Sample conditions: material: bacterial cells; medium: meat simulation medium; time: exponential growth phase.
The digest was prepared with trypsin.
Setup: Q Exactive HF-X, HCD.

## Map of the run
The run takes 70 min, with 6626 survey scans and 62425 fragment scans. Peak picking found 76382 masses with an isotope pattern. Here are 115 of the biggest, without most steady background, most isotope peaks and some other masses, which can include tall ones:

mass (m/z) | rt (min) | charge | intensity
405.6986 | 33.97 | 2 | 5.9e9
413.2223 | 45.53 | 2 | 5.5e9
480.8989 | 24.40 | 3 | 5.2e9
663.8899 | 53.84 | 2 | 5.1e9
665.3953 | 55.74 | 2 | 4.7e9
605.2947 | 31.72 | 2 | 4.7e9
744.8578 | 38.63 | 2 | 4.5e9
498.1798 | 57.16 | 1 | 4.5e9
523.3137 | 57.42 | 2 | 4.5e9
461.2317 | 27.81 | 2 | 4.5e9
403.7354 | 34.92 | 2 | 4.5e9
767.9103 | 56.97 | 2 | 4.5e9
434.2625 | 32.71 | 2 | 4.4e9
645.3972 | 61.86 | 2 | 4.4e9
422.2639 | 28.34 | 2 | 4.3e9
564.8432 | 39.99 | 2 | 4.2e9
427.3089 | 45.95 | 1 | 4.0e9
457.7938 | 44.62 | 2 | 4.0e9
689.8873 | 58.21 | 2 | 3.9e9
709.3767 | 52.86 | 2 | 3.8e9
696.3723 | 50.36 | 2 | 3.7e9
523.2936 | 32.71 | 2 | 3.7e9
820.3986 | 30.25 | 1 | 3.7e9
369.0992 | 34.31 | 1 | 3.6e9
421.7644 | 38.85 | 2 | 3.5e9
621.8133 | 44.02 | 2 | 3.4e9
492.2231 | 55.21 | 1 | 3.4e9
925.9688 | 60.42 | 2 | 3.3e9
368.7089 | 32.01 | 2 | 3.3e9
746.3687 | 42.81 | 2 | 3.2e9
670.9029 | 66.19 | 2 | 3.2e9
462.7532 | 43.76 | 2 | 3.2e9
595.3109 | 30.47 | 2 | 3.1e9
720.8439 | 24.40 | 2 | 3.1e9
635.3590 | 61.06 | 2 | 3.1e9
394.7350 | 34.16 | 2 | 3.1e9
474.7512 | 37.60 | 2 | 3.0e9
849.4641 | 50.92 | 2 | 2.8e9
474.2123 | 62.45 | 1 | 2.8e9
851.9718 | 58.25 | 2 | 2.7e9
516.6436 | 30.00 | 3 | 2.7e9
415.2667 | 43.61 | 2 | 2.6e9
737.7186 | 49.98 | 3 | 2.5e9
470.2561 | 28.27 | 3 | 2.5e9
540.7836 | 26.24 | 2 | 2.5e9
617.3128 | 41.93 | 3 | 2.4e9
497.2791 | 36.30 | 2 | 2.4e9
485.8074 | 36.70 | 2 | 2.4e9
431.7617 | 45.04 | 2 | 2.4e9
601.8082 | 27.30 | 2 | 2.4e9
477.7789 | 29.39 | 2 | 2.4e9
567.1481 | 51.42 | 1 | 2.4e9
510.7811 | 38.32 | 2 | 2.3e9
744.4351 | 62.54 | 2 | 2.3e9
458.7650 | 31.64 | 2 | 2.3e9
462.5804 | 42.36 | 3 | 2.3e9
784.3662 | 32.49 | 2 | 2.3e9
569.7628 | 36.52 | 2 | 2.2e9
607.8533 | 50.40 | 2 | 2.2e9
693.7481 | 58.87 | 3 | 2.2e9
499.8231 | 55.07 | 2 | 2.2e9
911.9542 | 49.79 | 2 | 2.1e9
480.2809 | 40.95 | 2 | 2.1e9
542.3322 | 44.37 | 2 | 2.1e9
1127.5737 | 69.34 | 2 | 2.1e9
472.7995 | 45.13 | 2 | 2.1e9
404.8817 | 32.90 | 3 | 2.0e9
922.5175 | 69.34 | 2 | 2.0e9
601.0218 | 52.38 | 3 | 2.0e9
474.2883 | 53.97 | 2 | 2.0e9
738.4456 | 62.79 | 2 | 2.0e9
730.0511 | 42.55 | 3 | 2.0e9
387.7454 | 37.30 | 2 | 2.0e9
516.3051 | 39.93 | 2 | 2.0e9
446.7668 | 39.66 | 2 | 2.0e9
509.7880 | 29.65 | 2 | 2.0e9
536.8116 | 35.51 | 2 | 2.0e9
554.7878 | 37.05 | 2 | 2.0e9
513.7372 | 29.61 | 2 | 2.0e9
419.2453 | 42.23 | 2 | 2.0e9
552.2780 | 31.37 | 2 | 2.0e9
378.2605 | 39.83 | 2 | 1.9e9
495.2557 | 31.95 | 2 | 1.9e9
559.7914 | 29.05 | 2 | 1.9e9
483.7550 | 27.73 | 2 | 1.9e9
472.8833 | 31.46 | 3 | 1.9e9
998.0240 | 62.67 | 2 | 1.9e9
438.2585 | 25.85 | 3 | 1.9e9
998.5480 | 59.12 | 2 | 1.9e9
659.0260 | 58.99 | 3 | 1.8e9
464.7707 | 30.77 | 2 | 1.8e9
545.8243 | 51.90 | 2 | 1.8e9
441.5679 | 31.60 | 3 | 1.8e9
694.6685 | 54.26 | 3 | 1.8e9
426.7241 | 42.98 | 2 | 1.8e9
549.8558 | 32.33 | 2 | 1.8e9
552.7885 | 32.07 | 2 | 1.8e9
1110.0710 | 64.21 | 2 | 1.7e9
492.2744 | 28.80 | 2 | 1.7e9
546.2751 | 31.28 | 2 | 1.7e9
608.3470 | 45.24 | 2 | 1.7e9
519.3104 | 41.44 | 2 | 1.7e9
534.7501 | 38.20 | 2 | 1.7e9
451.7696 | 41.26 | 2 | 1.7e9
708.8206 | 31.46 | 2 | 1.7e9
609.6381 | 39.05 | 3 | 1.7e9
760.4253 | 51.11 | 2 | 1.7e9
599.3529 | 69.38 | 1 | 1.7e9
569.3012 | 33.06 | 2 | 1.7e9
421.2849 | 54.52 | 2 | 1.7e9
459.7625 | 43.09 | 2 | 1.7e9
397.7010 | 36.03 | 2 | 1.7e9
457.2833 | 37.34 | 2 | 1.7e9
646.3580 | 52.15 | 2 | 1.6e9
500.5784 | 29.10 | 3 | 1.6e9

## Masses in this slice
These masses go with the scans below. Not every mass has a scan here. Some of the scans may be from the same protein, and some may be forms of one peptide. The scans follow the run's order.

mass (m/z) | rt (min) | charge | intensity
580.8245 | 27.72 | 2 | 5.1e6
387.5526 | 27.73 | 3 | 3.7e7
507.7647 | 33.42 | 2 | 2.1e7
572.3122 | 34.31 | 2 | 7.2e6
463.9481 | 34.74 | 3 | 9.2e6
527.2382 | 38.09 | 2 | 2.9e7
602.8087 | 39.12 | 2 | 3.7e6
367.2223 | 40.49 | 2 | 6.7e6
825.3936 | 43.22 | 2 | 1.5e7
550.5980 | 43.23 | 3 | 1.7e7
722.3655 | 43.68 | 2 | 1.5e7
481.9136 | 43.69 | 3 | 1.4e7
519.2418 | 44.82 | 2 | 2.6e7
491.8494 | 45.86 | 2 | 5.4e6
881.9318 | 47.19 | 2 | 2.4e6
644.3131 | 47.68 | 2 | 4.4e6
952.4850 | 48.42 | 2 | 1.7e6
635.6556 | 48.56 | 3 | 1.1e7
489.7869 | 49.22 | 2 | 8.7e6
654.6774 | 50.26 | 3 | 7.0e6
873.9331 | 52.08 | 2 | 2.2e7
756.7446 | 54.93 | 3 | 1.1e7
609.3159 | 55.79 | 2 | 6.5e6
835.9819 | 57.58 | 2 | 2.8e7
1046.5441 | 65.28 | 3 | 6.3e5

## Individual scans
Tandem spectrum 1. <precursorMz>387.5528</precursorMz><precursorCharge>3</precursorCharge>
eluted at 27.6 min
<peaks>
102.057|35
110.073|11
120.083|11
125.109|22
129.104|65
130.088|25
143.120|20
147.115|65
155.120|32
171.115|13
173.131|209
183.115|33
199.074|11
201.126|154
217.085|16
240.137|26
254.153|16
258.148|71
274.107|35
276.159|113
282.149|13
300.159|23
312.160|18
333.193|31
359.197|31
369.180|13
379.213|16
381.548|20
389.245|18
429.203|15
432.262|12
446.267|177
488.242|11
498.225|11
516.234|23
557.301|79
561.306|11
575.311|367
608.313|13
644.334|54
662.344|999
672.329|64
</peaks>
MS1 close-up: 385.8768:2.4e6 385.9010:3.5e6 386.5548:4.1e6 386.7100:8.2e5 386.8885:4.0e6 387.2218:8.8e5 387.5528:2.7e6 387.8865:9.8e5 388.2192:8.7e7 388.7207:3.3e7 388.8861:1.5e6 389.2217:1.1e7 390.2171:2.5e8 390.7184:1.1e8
What each peak is: y3 at 333.193 | y4 at 432.262 | y5 at 561.306 | y6-H2O at 672.329 | parent-H2O^3+ at 381.548
Suggested sequence: QTLKEEVASR
Match confidence: 0.90
Protein: Peptide chain release factor 3 (prfC, A0AAW9K0V8)

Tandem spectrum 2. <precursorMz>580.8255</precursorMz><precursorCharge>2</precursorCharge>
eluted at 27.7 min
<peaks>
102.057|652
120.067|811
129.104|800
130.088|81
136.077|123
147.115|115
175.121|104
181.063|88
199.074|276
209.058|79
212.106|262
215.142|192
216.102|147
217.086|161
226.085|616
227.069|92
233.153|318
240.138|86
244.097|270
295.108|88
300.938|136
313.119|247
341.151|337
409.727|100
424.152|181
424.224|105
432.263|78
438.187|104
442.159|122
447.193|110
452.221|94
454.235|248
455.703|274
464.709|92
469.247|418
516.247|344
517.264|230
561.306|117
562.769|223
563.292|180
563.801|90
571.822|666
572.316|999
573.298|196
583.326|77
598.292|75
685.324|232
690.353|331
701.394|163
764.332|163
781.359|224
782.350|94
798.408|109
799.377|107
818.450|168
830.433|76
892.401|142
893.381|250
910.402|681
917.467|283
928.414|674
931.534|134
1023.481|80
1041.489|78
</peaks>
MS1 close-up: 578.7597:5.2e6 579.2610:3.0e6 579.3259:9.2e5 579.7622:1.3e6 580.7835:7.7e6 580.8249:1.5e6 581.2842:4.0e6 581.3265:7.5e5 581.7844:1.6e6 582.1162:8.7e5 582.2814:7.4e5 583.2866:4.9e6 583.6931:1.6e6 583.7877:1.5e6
What each peak is: y1 at 175.121 | y4 at 432.263 | y5 at 561.306 | y6 at 690.353 | y7 at 818.450 | y7^2+ at 409.727 | y8 at 931.534 | b2-H2O at 212.106 | parent-H2O^2+ at 571.822 | parent-NH3^2+ at 572.316 | imm(E) at 102.057
Suggested sequence: QTLKEEVASR
Match confidence: 0.90
Protein: Peptide chain release factor 3 (prfC, A0AAW9K0V8)
Likely co-fragmented peptide: ENSEKPNELT (2+), giving y1 at 120.067 | y2 at 233.153 | b2 at 244.097 | y5 at 573.298 | b6 at 685.324 | y6 at 701.394 | y7 at 830.433 | y8 at 917.467 | b8 at 928.414

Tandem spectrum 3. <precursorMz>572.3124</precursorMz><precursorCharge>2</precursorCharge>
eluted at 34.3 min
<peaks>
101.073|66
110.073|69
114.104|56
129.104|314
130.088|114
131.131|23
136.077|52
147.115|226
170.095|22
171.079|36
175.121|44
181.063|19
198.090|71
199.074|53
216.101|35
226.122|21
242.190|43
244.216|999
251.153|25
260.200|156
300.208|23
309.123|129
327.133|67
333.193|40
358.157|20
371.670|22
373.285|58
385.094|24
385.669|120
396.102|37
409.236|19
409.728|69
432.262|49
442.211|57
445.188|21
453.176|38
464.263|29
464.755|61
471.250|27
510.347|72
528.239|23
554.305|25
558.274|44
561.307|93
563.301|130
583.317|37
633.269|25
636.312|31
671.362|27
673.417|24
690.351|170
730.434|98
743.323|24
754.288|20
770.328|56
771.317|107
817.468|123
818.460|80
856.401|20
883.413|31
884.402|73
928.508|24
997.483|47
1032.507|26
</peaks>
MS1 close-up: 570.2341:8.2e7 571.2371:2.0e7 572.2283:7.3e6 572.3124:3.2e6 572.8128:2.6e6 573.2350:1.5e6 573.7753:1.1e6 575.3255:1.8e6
Against scan 2, this peptide measures about 17.03 Da lighter. Shared peaks include that scan's y1, y4, y5, y6 and y7^2+.
What each peak is: y1 at 175.121 | y3 at 333.193 | y4 at 432.262 | y5 at 561.307 | y6 at 690.351 | y7^2+ at 409.728 | b5 at 583.317 | parent-H2O^2+ at 563.301 | imm(Q) at 101.073
Suggested sequence: (-17.03)-QTLKEEVASR
Match confidence: 0.90
Protein: Peptide chain release factor 3 (prfC, A0AAW9K0V8)

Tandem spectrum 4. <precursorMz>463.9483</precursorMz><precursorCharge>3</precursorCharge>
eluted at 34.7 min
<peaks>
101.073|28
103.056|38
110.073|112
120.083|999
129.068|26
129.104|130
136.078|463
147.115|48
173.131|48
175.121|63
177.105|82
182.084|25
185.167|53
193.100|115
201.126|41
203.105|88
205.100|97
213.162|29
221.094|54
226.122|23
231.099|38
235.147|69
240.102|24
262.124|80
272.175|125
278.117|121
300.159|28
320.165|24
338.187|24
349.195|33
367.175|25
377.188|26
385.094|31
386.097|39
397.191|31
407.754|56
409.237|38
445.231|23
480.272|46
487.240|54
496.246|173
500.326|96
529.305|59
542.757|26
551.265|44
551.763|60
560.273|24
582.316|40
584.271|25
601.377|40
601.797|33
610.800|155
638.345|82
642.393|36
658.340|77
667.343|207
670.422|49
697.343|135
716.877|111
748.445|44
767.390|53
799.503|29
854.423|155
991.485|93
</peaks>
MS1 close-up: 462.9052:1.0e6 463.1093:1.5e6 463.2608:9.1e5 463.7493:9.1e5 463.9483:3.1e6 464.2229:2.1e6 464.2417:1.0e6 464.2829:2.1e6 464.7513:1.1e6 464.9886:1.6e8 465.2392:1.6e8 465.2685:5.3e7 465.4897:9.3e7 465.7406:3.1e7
What each peak is: y1 at 147.115 | y4 at 500.326 | y5 at 601.377 | y6 at 748.445 | b5 at 529.305 | b6 at 642.393 | y1-H2O at 129.104 | internal DAL at 300.159 | imm(Q) at 101.073 | imm(F) at 120.083
Suggested sequence: TKDALIFTPQKK
Match confidence: 0.90
Protein: Alpha/beta hydrolase (RAK27_16940, A0AAW9JUW5)

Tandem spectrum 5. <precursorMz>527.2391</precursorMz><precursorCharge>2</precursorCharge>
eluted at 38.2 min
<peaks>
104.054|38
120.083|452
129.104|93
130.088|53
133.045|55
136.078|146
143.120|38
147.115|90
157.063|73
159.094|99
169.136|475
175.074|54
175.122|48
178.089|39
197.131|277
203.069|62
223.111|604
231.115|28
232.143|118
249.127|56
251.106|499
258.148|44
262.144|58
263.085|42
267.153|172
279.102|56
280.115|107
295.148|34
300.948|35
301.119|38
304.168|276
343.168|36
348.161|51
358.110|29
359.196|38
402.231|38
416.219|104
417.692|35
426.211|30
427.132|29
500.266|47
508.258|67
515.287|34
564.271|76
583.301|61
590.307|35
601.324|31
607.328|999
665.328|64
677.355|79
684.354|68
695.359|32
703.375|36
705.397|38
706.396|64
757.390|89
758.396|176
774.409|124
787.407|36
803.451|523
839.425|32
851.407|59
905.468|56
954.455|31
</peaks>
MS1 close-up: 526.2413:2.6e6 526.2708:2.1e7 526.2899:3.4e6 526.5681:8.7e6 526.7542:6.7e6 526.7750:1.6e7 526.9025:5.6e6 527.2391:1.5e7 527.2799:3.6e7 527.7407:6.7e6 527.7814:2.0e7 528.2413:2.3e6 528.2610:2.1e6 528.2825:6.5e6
What each peak is: y1 at 147.115 | y5 at 665.328 | y6 at 851.407 | b2 at 203.069 | y1-NH3 at 130.088 | y2-H2O at 258.148 | y4-H2O at 500.266 | y6-NH3^2+ at 417.692 | a2 at 175.074 | imm(M) at 104.054 | imm(W) at 159.094
Suggested sequence: SDWM(+15.99)EIEK
Match confidence: 0.90
Protein: Peptide chain release factor 3 (prfC, A0AAW9K0V8)

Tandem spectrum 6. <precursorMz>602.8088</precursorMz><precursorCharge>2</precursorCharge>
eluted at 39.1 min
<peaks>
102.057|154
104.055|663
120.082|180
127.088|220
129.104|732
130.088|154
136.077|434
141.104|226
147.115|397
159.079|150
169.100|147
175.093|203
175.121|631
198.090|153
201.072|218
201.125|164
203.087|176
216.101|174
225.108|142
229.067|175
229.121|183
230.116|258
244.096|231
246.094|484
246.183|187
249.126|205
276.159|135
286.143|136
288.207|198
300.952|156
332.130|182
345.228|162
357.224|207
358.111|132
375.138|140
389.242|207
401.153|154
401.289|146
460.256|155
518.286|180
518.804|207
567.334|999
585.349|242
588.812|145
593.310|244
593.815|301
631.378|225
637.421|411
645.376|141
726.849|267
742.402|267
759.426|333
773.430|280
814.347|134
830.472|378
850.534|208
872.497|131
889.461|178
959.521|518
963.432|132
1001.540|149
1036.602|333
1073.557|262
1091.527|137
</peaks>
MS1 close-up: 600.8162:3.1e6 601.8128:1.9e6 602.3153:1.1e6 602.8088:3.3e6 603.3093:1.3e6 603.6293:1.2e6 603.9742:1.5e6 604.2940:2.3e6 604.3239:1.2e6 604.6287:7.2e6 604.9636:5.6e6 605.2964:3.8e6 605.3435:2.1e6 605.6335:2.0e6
What each peak is: y1 at 147.115 | y2 at 276.159 | y3 at 389.242 | y4 at 518.286 | y5 at 631.378 | y6 at 759.426 | y7 at 830.472 | y8 at 959.521 | y9 at 1073.557 | b2 at 246.094 | b3 at 375.138 | y1-H2O at 129.104 | y1-NH3 at 130.088 | y6-NH3 at 742.402 | b2-NH3 at 229.067 | b3-NH3 at 358.111 | imm(E) at 102.057 | imm(M) at 104.055
Suggested sequence: MNEAQLEIEK
Match confidence: 0.99
Protein: Magnesium transporter MgtE (mgtE, A0AAW9K256)

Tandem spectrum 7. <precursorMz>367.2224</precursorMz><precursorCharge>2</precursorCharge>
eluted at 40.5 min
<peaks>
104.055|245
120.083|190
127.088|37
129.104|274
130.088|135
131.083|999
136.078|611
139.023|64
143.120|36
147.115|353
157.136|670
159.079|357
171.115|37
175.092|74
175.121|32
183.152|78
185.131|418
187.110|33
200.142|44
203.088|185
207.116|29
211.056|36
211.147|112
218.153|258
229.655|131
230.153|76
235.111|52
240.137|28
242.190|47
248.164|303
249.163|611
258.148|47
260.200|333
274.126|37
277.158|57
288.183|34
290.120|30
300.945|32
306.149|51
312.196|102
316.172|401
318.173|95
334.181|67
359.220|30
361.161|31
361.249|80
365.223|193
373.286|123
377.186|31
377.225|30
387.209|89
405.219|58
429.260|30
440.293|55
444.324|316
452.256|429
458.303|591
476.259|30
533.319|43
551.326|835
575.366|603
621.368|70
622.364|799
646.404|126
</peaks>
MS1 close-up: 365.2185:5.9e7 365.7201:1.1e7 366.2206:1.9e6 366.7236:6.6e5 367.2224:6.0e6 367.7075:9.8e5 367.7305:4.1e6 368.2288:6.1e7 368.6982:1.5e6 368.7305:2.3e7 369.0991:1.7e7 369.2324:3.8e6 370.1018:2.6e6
What each peak is: y1 at 147.115 | y2 at 260.200 | y3 at 373.286 | y4 at 444.324 | y5 at 575.366 | y5^2+ at 288.183 | y6 at 646.404 | b2 at 159.079 | b3 at 290.120 | b4 at 361.161 | y1-H2O at 129.104 | y1-NH3 at 130.088 | y2-H2O at 242.190 | a2 at 131.083 | internal AMA at 274.126 | internal MAI at 316.172 | internal AMAI at 387.209 | internal MAIL at 429.260 | imm(M) at 104.055
Suggested sequence: SAMAILK
Match confidence: 0.99
Protein: Magnesium transporter MgtE (mgtE, A0AAW9K256)

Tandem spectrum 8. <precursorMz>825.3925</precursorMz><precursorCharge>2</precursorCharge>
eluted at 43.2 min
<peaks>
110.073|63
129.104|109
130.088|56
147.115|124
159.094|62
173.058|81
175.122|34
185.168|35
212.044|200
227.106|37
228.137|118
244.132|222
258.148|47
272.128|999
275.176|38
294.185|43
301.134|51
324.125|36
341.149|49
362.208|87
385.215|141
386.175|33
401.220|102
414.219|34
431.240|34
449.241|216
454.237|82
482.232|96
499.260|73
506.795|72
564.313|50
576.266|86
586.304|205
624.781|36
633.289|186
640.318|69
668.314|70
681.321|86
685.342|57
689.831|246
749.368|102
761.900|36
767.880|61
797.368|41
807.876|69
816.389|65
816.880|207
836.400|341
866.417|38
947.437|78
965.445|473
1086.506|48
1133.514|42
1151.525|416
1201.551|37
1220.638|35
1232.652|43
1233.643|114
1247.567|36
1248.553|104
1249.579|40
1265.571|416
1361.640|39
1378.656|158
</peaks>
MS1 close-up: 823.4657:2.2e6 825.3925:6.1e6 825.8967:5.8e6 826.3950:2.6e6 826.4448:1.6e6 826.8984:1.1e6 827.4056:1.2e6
What each peak is: y1 at 147.115 | y2 at 275.176 | y3 at 362.208 | y4 at 449.241 | y5 at 586.304 | y6 at 749.368 | y7 at 836.400 | y8 at 965.445 | y9 at 1151.525 | y9^2+ at 576.266 | y10 at 1265.571 | y10^2+ at 633.289 | y11 at 1378.656 | y11^2+ at 689.831 | y13^2+ at 767.880 | b2 at 173.058 | b3 at 272.128 | b4 at 385.215 | b5 at 499.260 | b6 at 685.342 | b10 at 1201.551 | y1-H2O at 129.104 | y1-NH3 at 130.088 | y2-NH3 at 258.148 | y8-H2O at 947.437 | y9-H2O at 1133.514 | y10-H2O at 1247.567 | y10-NH3 at 1248.553 | y10-NH3^2+ at 624.781 | y11-NH3 at 1361.640 | y11-NH3^2+ at 681.321 | b5-NH3 at 482.232 | b6-NH3 at 668.314 | a3 at 244.132 | parent-H2O^2+ at 816.389 | parent-NH3^2+ at 816.880 | internal LN at 228.137 | internal NW at 301.134 | internal LNW at 414.219 | imm(H) at 110.073 | imm(W) at 159.094
Suggested sequence: DGVLNWESYHSSQK
Match confidence: 0.99
Protein: Alpha/beta hydrolase (RAK27_16940, A0AAW9JUW5)

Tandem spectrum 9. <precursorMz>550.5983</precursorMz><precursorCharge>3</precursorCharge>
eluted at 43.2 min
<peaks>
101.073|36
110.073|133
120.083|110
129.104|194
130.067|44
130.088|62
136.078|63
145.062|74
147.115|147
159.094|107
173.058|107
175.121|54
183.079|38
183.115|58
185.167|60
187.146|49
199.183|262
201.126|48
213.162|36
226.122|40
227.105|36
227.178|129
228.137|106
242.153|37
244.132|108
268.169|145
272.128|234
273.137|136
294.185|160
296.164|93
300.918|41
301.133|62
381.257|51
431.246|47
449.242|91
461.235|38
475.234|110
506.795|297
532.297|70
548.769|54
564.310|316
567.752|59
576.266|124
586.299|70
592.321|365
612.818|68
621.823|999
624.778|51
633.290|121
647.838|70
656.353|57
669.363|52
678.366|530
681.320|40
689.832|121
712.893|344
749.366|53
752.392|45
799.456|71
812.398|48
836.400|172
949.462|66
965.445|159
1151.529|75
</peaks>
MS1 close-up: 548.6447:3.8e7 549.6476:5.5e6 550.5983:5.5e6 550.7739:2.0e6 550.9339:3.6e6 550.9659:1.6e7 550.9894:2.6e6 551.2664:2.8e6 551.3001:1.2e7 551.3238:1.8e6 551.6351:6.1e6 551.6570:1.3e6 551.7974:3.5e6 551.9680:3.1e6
The same neutral mass as scan 8, in a different charge state and at about the same time. The peaks in common include scan 8's y5, y6, y7, y8, y9, y9^2+, y10^2+ and y11^2+.
What each peak is: y1 at 147.115 | y4 at 449.242 | y5 at 586.299 | y6 at 749.366 | y7 at 836.400 | y8 at 965.445 | y9 at 1151.529 | y9^2+ at 576.266 | y10^2+ at 633.290 | y11^2+ at 689.832 | b2 at 173.058 | b3 at 272.128 | y1-H2O at 129.104 | y1-NH3 at 130.088 | y9-NH3^2+ at 567.752 | y10-NH3^2+ at 624.778 | y11-NH3^2+ at 681.320 | a2 at 145.062 | a3 at 244.132 | imm(Q) at 101.073 | imm(H) at 110.073 | imm(Y) at 136.078 | imm(W) at 159.094
Suggested sequence: DGVLNWESYHSSQK
Match confidence: 0.99
Protein: Alpha/beta hydrolase (RAK27_16940, A0AAW9JUW5)

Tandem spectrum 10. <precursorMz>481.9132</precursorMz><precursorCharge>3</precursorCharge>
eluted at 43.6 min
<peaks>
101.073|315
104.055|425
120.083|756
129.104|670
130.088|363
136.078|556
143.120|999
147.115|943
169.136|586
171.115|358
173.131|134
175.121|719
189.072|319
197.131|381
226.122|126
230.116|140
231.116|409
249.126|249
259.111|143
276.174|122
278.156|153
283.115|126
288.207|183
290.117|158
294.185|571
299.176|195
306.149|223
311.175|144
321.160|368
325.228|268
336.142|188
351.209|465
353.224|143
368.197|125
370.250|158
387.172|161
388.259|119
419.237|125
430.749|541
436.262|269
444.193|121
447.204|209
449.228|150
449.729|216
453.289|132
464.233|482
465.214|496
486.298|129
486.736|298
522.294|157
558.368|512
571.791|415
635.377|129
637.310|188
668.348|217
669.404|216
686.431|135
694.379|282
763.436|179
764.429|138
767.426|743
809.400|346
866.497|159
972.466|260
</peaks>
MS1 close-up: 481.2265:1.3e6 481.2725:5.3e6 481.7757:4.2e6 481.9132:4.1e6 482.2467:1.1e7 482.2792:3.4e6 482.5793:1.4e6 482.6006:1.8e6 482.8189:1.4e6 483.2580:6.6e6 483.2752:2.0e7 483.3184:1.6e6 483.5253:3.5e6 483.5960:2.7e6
What each peak is: y1 at 175.121 | y5 at 694.379 | y6 at 809.400 | y7 at 972.466 | y7^2+ at 486.736 | y9^2+ at 571.791 | y10^2+ at 637.310 | b2 at 171.115 | a2 at 143.120 | imm(M) at 104.055 | imm(Y) at 136.078
Suggested sequence: GLMGLYDNYNKR
Match confidence: 0.90
Protein: Peptide chain release factor 3 (prfC, A0AAW9K0V8)

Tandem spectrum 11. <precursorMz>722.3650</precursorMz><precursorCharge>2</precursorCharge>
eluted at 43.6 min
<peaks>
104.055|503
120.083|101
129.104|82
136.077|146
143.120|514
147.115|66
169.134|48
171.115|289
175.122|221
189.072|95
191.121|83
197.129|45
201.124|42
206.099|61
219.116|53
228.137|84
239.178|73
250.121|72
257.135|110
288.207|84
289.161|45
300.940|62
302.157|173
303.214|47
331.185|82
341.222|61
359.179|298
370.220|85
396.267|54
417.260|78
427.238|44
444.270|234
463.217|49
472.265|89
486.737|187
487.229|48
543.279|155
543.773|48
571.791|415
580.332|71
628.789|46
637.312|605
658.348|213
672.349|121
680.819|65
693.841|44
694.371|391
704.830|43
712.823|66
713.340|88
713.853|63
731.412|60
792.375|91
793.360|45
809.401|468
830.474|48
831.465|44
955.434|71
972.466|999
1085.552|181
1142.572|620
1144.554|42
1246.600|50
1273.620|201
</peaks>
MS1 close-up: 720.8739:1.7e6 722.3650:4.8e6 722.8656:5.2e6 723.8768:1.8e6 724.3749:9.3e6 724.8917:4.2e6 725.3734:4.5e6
The same neutral mass as scan 10, at another charge and at about the same time. Recurring here: that scan's b2, y1, y5, y6, y7, y7^2+, y9^2+ and y10^2+.
What each peak is: y1 at 175.122 | y2 at 303.214 | y3 at 417.260 | y4 at 580.332 | y5 at 694.371 | y6 at 809.401 | y7 at 972.466 | y7^2+ at 486.737 | y8 at 1085.552 | y8^2+ at 543.279 | y9 at 1142.572 | y9^2+ at 571.791 | y10 at 1273.620 | y10^2+ at 637.312 | b2 at 171.115 | b3 at 302.157 | b4 at 359.179 | b5 at 472.265 | y6-NH3 at 792.375 | y7-NH3 at 955.434 | a2 at 143.120 | a4 at 331.185 | a5 at 444.270 | parent-NH3^2+ at 713.853 | internal MG at 189.072 | imm(M) at 104.055 | imm(Y) at 136.077
Suggested sequence: GLMGLYDNYNKR
Match confidence: 0.99
Protein: Peptide chain release factor 3 (prfC, A0AAW9K0V8)

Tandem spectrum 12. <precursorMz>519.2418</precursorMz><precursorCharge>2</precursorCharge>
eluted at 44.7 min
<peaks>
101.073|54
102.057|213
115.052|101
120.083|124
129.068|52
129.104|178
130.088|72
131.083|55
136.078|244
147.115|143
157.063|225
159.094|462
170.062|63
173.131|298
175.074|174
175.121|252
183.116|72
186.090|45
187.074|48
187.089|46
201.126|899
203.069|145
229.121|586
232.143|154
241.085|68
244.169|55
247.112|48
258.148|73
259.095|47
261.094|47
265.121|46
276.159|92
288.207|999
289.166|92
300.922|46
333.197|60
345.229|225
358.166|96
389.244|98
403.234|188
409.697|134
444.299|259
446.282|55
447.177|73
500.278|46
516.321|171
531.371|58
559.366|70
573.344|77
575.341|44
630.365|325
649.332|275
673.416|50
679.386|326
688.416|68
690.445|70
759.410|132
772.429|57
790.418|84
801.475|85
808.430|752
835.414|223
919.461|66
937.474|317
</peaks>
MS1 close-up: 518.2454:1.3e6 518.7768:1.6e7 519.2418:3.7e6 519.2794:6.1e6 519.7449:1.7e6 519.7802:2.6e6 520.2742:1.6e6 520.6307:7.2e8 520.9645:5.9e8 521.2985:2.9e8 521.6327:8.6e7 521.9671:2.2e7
Compared with scan 5, this peptide measures about 15.99 Da lighter. The peaks in common include that scan's b2 and y1. Moved by the same mass: scan 5's y5 to 649.332, y6 to 835.414.
What each peak is: y1 at 147.115 | y2 at 276.159 | y3 at 389.244 | y5 at 649.332 | y6 at 835.414 | b2 at 203.069 | y1-H2O at 129.104 | y1-NH3 at 130.088 | y2-H2O at 258.148 | y4-H2O at 500.278 | y6-NH3^2+ at 409.697 | a2 at 175.074 | imm(E) at 102.057 | imm(W) at 159.094
Suggested sequence: SDWMEIEK
Match confidence: 0.99
Protein: Peptide chain release factor 3 (prfC, A0AAW9K0V8)
Likely co-fragmented peptide: VEEYLDLR (2+), giving y1 at 175.121 | b2 at 229.121 | y2 at 288.207 | b3 at 358.166 | y3 at 403.234 | y4 at 516.321 | y5 at 679.386 | y6 at 808.430 | y7 at 937.474

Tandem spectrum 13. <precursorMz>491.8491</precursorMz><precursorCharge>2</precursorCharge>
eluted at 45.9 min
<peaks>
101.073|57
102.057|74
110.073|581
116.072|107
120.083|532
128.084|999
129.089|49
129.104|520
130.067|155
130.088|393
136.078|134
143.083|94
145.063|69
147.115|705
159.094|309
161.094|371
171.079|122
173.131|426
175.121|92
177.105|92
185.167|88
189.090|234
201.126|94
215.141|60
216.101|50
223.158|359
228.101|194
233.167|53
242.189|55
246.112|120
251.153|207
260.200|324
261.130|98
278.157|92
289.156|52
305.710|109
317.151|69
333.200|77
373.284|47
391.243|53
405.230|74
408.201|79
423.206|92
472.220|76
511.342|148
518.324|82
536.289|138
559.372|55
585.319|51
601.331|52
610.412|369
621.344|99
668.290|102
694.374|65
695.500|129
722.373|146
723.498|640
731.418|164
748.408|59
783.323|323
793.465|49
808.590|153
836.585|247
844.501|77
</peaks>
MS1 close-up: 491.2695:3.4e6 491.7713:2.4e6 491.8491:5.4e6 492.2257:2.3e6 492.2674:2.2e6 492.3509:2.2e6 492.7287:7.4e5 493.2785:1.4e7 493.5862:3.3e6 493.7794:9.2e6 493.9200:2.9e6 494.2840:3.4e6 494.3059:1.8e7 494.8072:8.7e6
What each peak is: y1 at 147.115 | y2 at 260.200 | y3 at 373.284 | b4 at 511.342 | b5 at 610.412 | b5^2+ at 305.710 | b6 at 723.498 | b7 at 836.585 | y1-H2O at 129.104 | y1-NH3 at 130.088 | y2-H2O at 242.189 | a6 at 695.500 | a7 at 808.590 | imm(Q) at 101.073
Suggested sequence: RIQLVLIK
Match confidence: 0.95
Protein: SRPBCC domain-containing protein (RAK27_02930, A0AAW9JZM3)

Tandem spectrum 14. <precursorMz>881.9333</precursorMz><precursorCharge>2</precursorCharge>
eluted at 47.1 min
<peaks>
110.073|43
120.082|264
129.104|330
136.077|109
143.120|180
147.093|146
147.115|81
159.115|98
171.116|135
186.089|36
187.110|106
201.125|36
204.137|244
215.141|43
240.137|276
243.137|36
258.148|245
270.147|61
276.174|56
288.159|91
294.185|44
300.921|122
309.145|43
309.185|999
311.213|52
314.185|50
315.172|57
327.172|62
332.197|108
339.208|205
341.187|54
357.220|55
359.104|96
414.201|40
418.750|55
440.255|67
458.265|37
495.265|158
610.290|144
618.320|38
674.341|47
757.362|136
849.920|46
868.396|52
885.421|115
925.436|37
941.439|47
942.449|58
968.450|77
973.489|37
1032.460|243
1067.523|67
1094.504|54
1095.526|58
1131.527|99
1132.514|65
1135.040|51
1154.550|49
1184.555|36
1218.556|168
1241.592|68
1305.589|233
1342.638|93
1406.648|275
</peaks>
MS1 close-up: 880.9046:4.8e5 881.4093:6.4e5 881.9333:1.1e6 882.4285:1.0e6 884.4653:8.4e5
What each peak is: y1 at 147.115 | y2 at 204.137 | y3 at 332.197 | y4 at 495.265 | y5 at 610.290 | y6 at 757.362 | y7 at 885.421 | y8 at 1032.460 | y9 at 1131.527 | y10 at 1218.556 | y11 at 1305.589 | y12 at 1406.648 | b2 at 171.116 | b3 at 258.148 | b4 at 357.220 | b5 at 458.265 | y1-H2O at 129.104 | y2-NH3 at 187.110 | y3-H2O at 314.185 | y3-NH3 at 315.172 | y7-NH3 at 868.396 | y9-CH4SO at 1067.523 | y11-CH4SO at 1241.592 | y12-CH4SO at 1342.638 | b3-H2O at 240.137 | b4-H2O at 339.208 | b5-H2O at 440.255 | a2 at 143.120 | internal QG at 186.089 | internal IS at 201.125 | internal SVT-H2O at 270.147 | internal SVT at 288.159 | imm(F) at 120.082 | imm(Y) at 136.077
Suggested sequence: GISVTSSVM(+15.99)QFDYQGK
Match confidence: 0.99
Protein: Peptide chain release factor 3 (prfC, A0AAW9K0V8)

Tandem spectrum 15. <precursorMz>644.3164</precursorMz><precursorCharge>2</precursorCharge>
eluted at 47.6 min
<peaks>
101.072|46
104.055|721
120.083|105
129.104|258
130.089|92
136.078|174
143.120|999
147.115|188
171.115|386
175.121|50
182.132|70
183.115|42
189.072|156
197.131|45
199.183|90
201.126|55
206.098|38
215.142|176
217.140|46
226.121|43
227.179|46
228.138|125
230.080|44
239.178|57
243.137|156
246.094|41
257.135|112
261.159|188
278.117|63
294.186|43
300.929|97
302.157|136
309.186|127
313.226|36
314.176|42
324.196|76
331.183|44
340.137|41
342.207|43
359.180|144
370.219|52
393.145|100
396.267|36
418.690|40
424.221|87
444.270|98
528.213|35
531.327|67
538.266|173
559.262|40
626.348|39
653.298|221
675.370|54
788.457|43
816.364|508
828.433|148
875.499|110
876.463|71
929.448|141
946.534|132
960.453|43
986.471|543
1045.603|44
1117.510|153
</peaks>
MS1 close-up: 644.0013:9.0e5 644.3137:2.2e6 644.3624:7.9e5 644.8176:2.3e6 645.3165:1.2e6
Compared with scan 11, this peptide measures about 156.10 Da lighter. Shared peaks include that scan's b2, b3 and b4. Moved by the same mass: that scan's y2 to 147.115 (y1 here), y3 to 261.159 (y2 here), y5 to 538.266 (y4 here), y6 to 653.298 (y5 here), y7 to 816.364 (y6 here).
What each peak is: y1 at 147.115 | y2 at 261.159 | y3 at 424.221 | y4 at 538.266 | y5 at 653.298 | y6 at 816.364 | y7 at 929.448 | y8 at 986.471 | y9 at 1117.510 | y9^2+ at 559.262 | b2 at 171.115 | b3 at 302.157 | b4 at 359.180 | y1-H2O at 129.104 | y1-NH3 at 130.089 | a2 at 143.120 | a4 at 331.183 | internal MG at 189.072 | internal DN at 230.080 | internal NY at 278.117 | internal YDN at 393.145 | imm(M) at 104.055 | imm(Y) at 136.078
Suggested sequence: GLMGLYDNYNK
Match confidence: 0.99
Protein: Peptide chain release factor 3 (prfC, A0AAW9K0V8)

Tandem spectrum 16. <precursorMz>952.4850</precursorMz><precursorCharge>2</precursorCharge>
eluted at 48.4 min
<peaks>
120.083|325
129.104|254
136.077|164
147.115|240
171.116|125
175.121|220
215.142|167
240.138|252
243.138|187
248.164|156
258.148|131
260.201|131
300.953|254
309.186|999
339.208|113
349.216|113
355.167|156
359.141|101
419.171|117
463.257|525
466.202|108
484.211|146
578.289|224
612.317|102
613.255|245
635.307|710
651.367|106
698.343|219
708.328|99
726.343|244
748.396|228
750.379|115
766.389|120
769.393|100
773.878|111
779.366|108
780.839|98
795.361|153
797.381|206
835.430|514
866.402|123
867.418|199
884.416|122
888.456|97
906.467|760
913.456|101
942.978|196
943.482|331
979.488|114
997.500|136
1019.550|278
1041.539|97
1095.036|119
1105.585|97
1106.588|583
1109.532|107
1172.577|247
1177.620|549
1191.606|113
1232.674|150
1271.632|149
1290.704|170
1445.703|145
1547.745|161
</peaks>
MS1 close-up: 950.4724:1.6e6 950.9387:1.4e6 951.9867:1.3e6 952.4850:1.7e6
What each peak is: y1 at 175.121 | y5 at 651.367 | y6 at 766.389 | y7 at 913.456 | y8 at 1041.539 | y9 at 1172.577 | y10 at 1271.632 | y12 at 1445.703 | y13^2+ at 773.878 | b2 at 171.116 | b3 at 258.148 | y6-H2O at 748.396 | b3-H2O at 240.138 | b4-H2O at 339.208 | parent-H2O^2+ at 942.978 | parent-NH3^2+ at 943.482 | imm(F) at 120.083 | imm(Y) at 136.077
Suggested sequence: GISVTSSVMQFDYQGKR at M+1
Match confidence: 0.98
Protein: Peptide chain release factor 3 (prfC, A0AAW9K0V8)

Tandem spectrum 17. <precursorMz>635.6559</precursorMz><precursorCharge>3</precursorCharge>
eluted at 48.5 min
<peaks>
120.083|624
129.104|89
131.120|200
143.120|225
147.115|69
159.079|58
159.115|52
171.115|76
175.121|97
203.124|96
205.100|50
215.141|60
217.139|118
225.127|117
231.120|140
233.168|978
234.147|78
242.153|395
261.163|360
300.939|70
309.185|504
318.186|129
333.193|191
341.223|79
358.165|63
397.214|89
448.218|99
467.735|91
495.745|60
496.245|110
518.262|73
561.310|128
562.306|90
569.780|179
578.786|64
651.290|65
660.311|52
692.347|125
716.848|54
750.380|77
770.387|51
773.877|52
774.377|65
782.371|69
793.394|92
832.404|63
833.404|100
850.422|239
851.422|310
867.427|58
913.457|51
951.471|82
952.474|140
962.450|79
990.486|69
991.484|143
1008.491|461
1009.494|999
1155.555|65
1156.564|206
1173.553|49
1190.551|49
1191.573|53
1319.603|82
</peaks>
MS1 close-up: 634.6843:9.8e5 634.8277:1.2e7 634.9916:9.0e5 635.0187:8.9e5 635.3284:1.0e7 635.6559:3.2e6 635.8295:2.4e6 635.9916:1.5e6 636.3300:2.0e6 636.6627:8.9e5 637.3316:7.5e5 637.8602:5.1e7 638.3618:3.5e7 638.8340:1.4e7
What each peak is: none
Suggested sequence: unidentified

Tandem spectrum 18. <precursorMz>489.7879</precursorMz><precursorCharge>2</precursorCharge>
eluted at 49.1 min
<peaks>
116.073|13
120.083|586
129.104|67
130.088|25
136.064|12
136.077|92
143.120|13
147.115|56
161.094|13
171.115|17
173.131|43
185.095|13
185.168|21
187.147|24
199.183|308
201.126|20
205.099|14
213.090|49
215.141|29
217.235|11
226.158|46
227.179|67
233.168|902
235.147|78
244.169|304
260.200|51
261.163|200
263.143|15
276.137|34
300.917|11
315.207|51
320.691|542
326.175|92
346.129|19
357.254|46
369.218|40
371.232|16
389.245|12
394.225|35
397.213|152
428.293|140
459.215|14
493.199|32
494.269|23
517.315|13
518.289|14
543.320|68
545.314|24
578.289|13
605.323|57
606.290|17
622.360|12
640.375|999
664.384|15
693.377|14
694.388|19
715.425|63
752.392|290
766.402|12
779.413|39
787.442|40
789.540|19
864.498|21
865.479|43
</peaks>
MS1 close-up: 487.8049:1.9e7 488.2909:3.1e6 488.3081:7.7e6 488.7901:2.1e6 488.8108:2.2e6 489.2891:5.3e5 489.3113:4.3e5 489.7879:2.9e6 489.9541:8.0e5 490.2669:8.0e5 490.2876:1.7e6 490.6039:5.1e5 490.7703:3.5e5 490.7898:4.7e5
What each peak is: y1 at 147.115 | y2 at 260.200 | y3 at 389.245 | y4 at 518.289 | y5 at 605.323 | y6 at 752.392 | y7 at 865.479 | b2 at 227.179 | y1-H2O at 129.104 | y1-NH3 at 130.088 | y3-H2O at 371.232 | a2 at 199.183 | internal SEE at 346.129 | internal SEEL at 459.215 | internal FSEE at 493.199 | imm(F) at 120.083
Suggested sequence: LIFSEELK
Match confidence: 0.99
Protein: SRPBCC domain-containing protein (RAK27_02930, A0AAW9JZM3)

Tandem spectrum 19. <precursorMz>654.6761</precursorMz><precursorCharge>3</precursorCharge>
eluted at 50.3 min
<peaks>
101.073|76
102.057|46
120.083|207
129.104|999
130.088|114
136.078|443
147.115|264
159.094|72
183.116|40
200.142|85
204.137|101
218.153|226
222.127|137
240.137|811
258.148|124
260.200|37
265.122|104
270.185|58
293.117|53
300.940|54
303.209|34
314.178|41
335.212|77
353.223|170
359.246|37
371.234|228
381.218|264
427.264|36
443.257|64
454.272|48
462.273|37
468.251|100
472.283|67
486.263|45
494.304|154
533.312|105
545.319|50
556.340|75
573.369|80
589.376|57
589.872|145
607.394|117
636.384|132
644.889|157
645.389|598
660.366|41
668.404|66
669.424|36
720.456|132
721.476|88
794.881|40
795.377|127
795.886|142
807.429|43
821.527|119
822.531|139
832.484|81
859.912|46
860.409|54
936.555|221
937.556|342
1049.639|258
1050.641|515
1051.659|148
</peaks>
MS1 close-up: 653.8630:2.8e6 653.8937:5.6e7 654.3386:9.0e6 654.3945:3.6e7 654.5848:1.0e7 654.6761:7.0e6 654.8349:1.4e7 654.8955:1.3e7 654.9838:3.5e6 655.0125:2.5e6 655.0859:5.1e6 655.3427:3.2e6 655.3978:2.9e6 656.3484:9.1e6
What each peak is: y1 at 147.115 | y2 at 204.137 | y3 at 303.209 | y6 at 660.366 | y7 at 807.429 | y14^2+ at 795.886 | y15^2+ at 860.409 | b3 at 371.234 | b4 at 472.283 | b6 at 668.404 | y1-H2O at 129.104 | y1-NH3 at 130.088 | b3-H2O at 353.223 | b4-H2O at 454.272 | imm(Q) at 101.073 | imm(E) at 102.057 | imm(F) at 120.083
Suggested sequence: KIETPVNQDEFDELVGK at M+1
Match confidence: 0.95
Protein: SRPBCC domain-containing protein (RAK27_02930, A0AAW9JZM3)

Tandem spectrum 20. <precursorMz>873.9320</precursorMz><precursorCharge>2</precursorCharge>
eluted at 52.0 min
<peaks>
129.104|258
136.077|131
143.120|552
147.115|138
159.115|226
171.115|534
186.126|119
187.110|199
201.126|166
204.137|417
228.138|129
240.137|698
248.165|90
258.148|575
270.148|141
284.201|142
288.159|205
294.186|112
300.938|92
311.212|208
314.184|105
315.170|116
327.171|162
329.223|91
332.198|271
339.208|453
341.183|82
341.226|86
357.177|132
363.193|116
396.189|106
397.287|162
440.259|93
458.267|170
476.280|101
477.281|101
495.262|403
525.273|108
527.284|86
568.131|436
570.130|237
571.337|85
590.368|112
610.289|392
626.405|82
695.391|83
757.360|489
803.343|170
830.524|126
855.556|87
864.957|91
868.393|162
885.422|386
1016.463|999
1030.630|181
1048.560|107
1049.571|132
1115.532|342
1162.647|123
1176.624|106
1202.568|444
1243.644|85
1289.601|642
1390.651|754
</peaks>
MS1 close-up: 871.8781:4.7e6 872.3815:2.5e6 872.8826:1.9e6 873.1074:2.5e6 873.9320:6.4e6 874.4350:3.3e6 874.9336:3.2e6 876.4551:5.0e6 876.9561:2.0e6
Relative to scan 14, the neutral mass is about 16.00 Da lighter. The peaks in common include that scan's b5, y1, y2, y3, y4, y5, y6 and y7. Shifted by that mass: scan 14's y8 to 1016.463, y9 to 1115.532, y10 to 1202.568, y11 to 1289.601, y12 to 1390.651.
What each peak is: y1 at 147.115 | y2 at 204.137 | y3 at 332.198 | y4 at 495.262 | y5 at 610.289 | y6 at 757.360 | y7 at 885.422 | y8 at 1016.463 | y9 at 1115.532 | y10 at 1202.568 | y11 at 1289.601 | y12 at 1390.651 | b2 at 171.115 | b3 at 258.148 | b5 at 458.267 | y1-H2O at 129.104 | y2-H2O at 186.126 | y2-NH3 at 187.110 | y3-H2O at 314.184 | y3-NH3 at 315.170 | y7-NH3 at 868.393 | b3-H2O at 240.137 | b4-H2O at 339.208 | b5-H2O at 440.259 | b6-H2O at 527.284 | a2 at 143.120 | internal IS at 201.126 | internal SVT-H2O at 270.148 | internal SVT at 288.159 | imm(Y) at 136.077
Suggested sequence: GISVTSSVMQFDYQGK
Match confidence: 0.99
Protein: Peptide chain release factor 3 (prfC, A0AAW9K0V8)

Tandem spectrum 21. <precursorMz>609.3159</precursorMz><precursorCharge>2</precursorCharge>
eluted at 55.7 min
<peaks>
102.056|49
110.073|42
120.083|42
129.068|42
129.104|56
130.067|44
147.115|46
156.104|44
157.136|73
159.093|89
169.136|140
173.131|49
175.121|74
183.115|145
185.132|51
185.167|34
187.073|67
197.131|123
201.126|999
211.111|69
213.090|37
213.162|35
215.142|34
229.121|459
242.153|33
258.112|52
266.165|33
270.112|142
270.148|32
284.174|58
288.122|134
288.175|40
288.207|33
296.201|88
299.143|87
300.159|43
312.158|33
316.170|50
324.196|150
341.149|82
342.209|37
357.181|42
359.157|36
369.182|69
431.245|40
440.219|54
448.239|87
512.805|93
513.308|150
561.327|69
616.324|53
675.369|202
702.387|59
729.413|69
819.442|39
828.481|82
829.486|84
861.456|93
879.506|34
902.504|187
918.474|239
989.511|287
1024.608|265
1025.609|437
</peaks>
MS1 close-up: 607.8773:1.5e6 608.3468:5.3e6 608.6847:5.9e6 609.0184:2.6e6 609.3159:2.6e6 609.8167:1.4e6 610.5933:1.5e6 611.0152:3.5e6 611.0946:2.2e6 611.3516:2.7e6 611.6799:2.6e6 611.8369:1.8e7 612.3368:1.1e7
What each peak is: y1 at 175.121 | y2 at 288.207 | y3 at 448.239 | y4 at 561.327 | y5 at 675.369 | y6 at 861.456 | y7 at 918.474 | y8 at 989.511 | b2 at 229.121 | b3 at 300.159 | b4 at 357.181 | b2-H2O at 211.111 | a2 at 201.126 | internal AG at 129.068 | internal IA-CO at 157.136 | internal IA at 185.132 | internal IAG at 242.153 | imm(W) at 159.093
Suggested sequence: DIAGWNLC(+57.02)LR
Match confidence: 0.99
Protein: SRPBCC domain-containing protein (RAK27_02930, A0AAW9JZM3)
Likely co-fragmented peptide: EVLAGETVPVVLNAFHK (3+), giving y1 at 147.115 | y2 at 284.174 | b3 at 342.209 | y3 at 431.245 | y5 at 616.324 | y6 at 729.413 | y7 at 828.481 | y9 at 1024.608

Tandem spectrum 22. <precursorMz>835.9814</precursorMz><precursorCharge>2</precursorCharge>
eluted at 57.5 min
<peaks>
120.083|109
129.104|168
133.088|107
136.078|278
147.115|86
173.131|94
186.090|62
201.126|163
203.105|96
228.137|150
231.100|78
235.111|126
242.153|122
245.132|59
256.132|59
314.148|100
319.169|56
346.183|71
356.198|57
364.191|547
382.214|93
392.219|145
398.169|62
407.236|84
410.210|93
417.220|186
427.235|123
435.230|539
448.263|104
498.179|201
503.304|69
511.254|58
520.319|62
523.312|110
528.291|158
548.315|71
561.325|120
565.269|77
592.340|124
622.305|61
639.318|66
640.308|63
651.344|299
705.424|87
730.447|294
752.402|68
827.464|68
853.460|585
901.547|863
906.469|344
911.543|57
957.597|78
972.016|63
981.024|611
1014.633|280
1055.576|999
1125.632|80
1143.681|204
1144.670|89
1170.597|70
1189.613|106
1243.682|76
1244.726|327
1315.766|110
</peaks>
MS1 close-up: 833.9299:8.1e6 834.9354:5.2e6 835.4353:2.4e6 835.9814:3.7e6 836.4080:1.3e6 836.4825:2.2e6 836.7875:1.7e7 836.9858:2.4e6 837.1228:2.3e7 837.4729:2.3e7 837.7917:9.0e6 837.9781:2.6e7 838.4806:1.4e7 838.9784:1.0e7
What each peak is: y1 at 147.115 | y4 at 392.219 | y6 at 592.340 | y7 at 705.424 | y9 at 901.547 | y10 at 1014.633 | y11 at 1143.681 | y12 at 1244.726 | y13 at 1315.766 | b3 at 242.153 | b4 at 356.198 | b5 at 427.235 | y1-H2O at 129.104 | b5-NH3 at 410.210 | b6-NH3 at 511.254 | b7-H2O at 639.318 | b7-NH3 at 640.308 | b8-H2O at 752.402 | parent-NH3^2+ at 827.464
Suggested sequence: GALNATELPVLSITGSK
Match confidence: 0.99
Protein: Alpha/beta hydrolase (RAK27_16940, A0AAW9JUW5)

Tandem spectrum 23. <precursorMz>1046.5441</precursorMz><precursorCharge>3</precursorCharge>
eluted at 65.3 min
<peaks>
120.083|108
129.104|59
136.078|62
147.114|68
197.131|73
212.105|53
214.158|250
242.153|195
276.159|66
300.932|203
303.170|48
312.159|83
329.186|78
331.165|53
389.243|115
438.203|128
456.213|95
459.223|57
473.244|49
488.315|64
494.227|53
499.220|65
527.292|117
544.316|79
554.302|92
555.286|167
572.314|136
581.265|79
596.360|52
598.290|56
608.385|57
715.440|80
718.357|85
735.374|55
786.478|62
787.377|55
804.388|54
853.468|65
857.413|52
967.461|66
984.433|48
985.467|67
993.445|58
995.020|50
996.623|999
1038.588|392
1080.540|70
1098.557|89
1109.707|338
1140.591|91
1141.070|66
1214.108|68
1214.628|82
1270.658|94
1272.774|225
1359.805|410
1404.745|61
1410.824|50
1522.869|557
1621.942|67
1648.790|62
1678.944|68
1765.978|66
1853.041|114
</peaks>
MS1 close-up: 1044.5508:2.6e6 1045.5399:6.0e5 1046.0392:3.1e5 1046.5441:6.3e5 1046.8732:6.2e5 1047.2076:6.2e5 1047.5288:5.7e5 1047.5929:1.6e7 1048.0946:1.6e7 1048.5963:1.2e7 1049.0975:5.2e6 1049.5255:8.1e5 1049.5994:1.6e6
What each peak is: y1 at 147.114 | y5 at 596.360 | y7 at 853.468 | y12 at 1404.745 | y18^2+ at 995.020 | y20^2+ at 1140.591 | y21^2+ at 1214.108 | y22^2+ at 1270.658 | b5 at 499.220 | b6 at 598.290 | y1-H2O at 129.104 | b6-NH3 at 581.265 | imm(F) at 120.083 | imm(Y) at 136.078
Suggested sequence: TDNPAVLFYQGALVDETSYSIWAHQLAK
Match confidence: 0.90
Protein: Alpha/beta hydrolase (RAK27_16940, A0AAW9JUW5)

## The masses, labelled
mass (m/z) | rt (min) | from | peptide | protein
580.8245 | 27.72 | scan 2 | QTLKEEVASR | prfC
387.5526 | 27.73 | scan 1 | QTLKEEVASR | prfC
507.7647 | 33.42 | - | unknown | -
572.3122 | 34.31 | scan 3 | (-17.03)-QTLKEEVASR | prfC
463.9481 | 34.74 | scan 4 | TKDALIFTPQKK | Alpha/beta hydrolase (A0AAW9JUW5)
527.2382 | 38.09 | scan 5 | SDWM(+15.99)EIEK | prfC
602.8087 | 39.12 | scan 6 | MNEAQLEIEK | mgtE
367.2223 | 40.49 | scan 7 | SAMAILK | mgtE
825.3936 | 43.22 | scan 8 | DGVLNWESYHSSQK | Alpha/beta hydrolase (A0AAW9JUW5)
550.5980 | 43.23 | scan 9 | DGVLNWESYHSSQK | Alpha/beta hydrolase (A0AAW9JUW5)
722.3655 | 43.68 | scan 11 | GLMGLYDNYNKR | prfC
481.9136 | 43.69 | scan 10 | GLMGLYDNYNKR | prfC
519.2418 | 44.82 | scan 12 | SDWMEIEK | prfC
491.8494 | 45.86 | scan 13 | RIQLVLIK | SRPBCC domain-containing protein (A0AAW9JZM3)
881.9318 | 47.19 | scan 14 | GISVTSSVM(+15.99)QFDYQGK | prfC
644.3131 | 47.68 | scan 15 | GLMGLYDNYNK | prfC
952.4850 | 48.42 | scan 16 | GISVTSSVMQFDYQGKR at M+1 | prfC
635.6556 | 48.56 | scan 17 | unknown | -
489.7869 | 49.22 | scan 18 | LIFSEELK | SRPBCC domain-containing protein (A0AAW9JZM3)
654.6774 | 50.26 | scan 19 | KIETPVNQDEFDELVGK at M+1 | SRPBCC domain-containing protein (A0AAW9JZM3)
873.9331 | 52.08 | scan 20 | GISVTSSVMQFDYQGK | prfC
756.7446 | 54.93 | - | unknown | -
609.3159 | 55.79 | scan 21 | DIAGWNLC(+57.02)LR | SRPBCC domain-containing protein (A0AAW9JZM3)
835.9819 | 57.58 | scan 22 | GALNATELPVLSITGSK | Alpha/beta hydrolase (A0AAW9JUW5)
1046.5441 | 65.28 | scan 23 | TDNPAVLFYQGALVDETSYSIWAHQLAK | Alpha/beta hydrolase (A0AAW9JUW5)

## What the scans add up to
- Scans 1, 2, 3, 5, 10, 11, 12, 14, 15, 16 and 20: 6 peptides of Peptide chain release factor 3 (prfC, A0AAW9K0V8). These scans cover residues 3-12, 56-63, 66-82 and 177-188 of its 525 residues.
- Scans 4, 8, 9, 22 and 23: 4 peptides of Alpha/beta hydrolase (RAK27_16940, A0AAW9JUW5). These scans cover residues 52-91 and 163-193 of its 278 residues.
- Scans 6 and 7: 2 peptides of Magnesium transporter MgtE (mgtE, A0AAW9K256). These scans cover residues 1-10 and 158-164 of its 457 residues.
- Scans 13, 18, 19 and 21: 4 peptides of SRPBCC domain-containing protein (RAK27_02930, A0AAW9JZM3). These scans cover residues 102-109 and 118-152 of its 163 residues.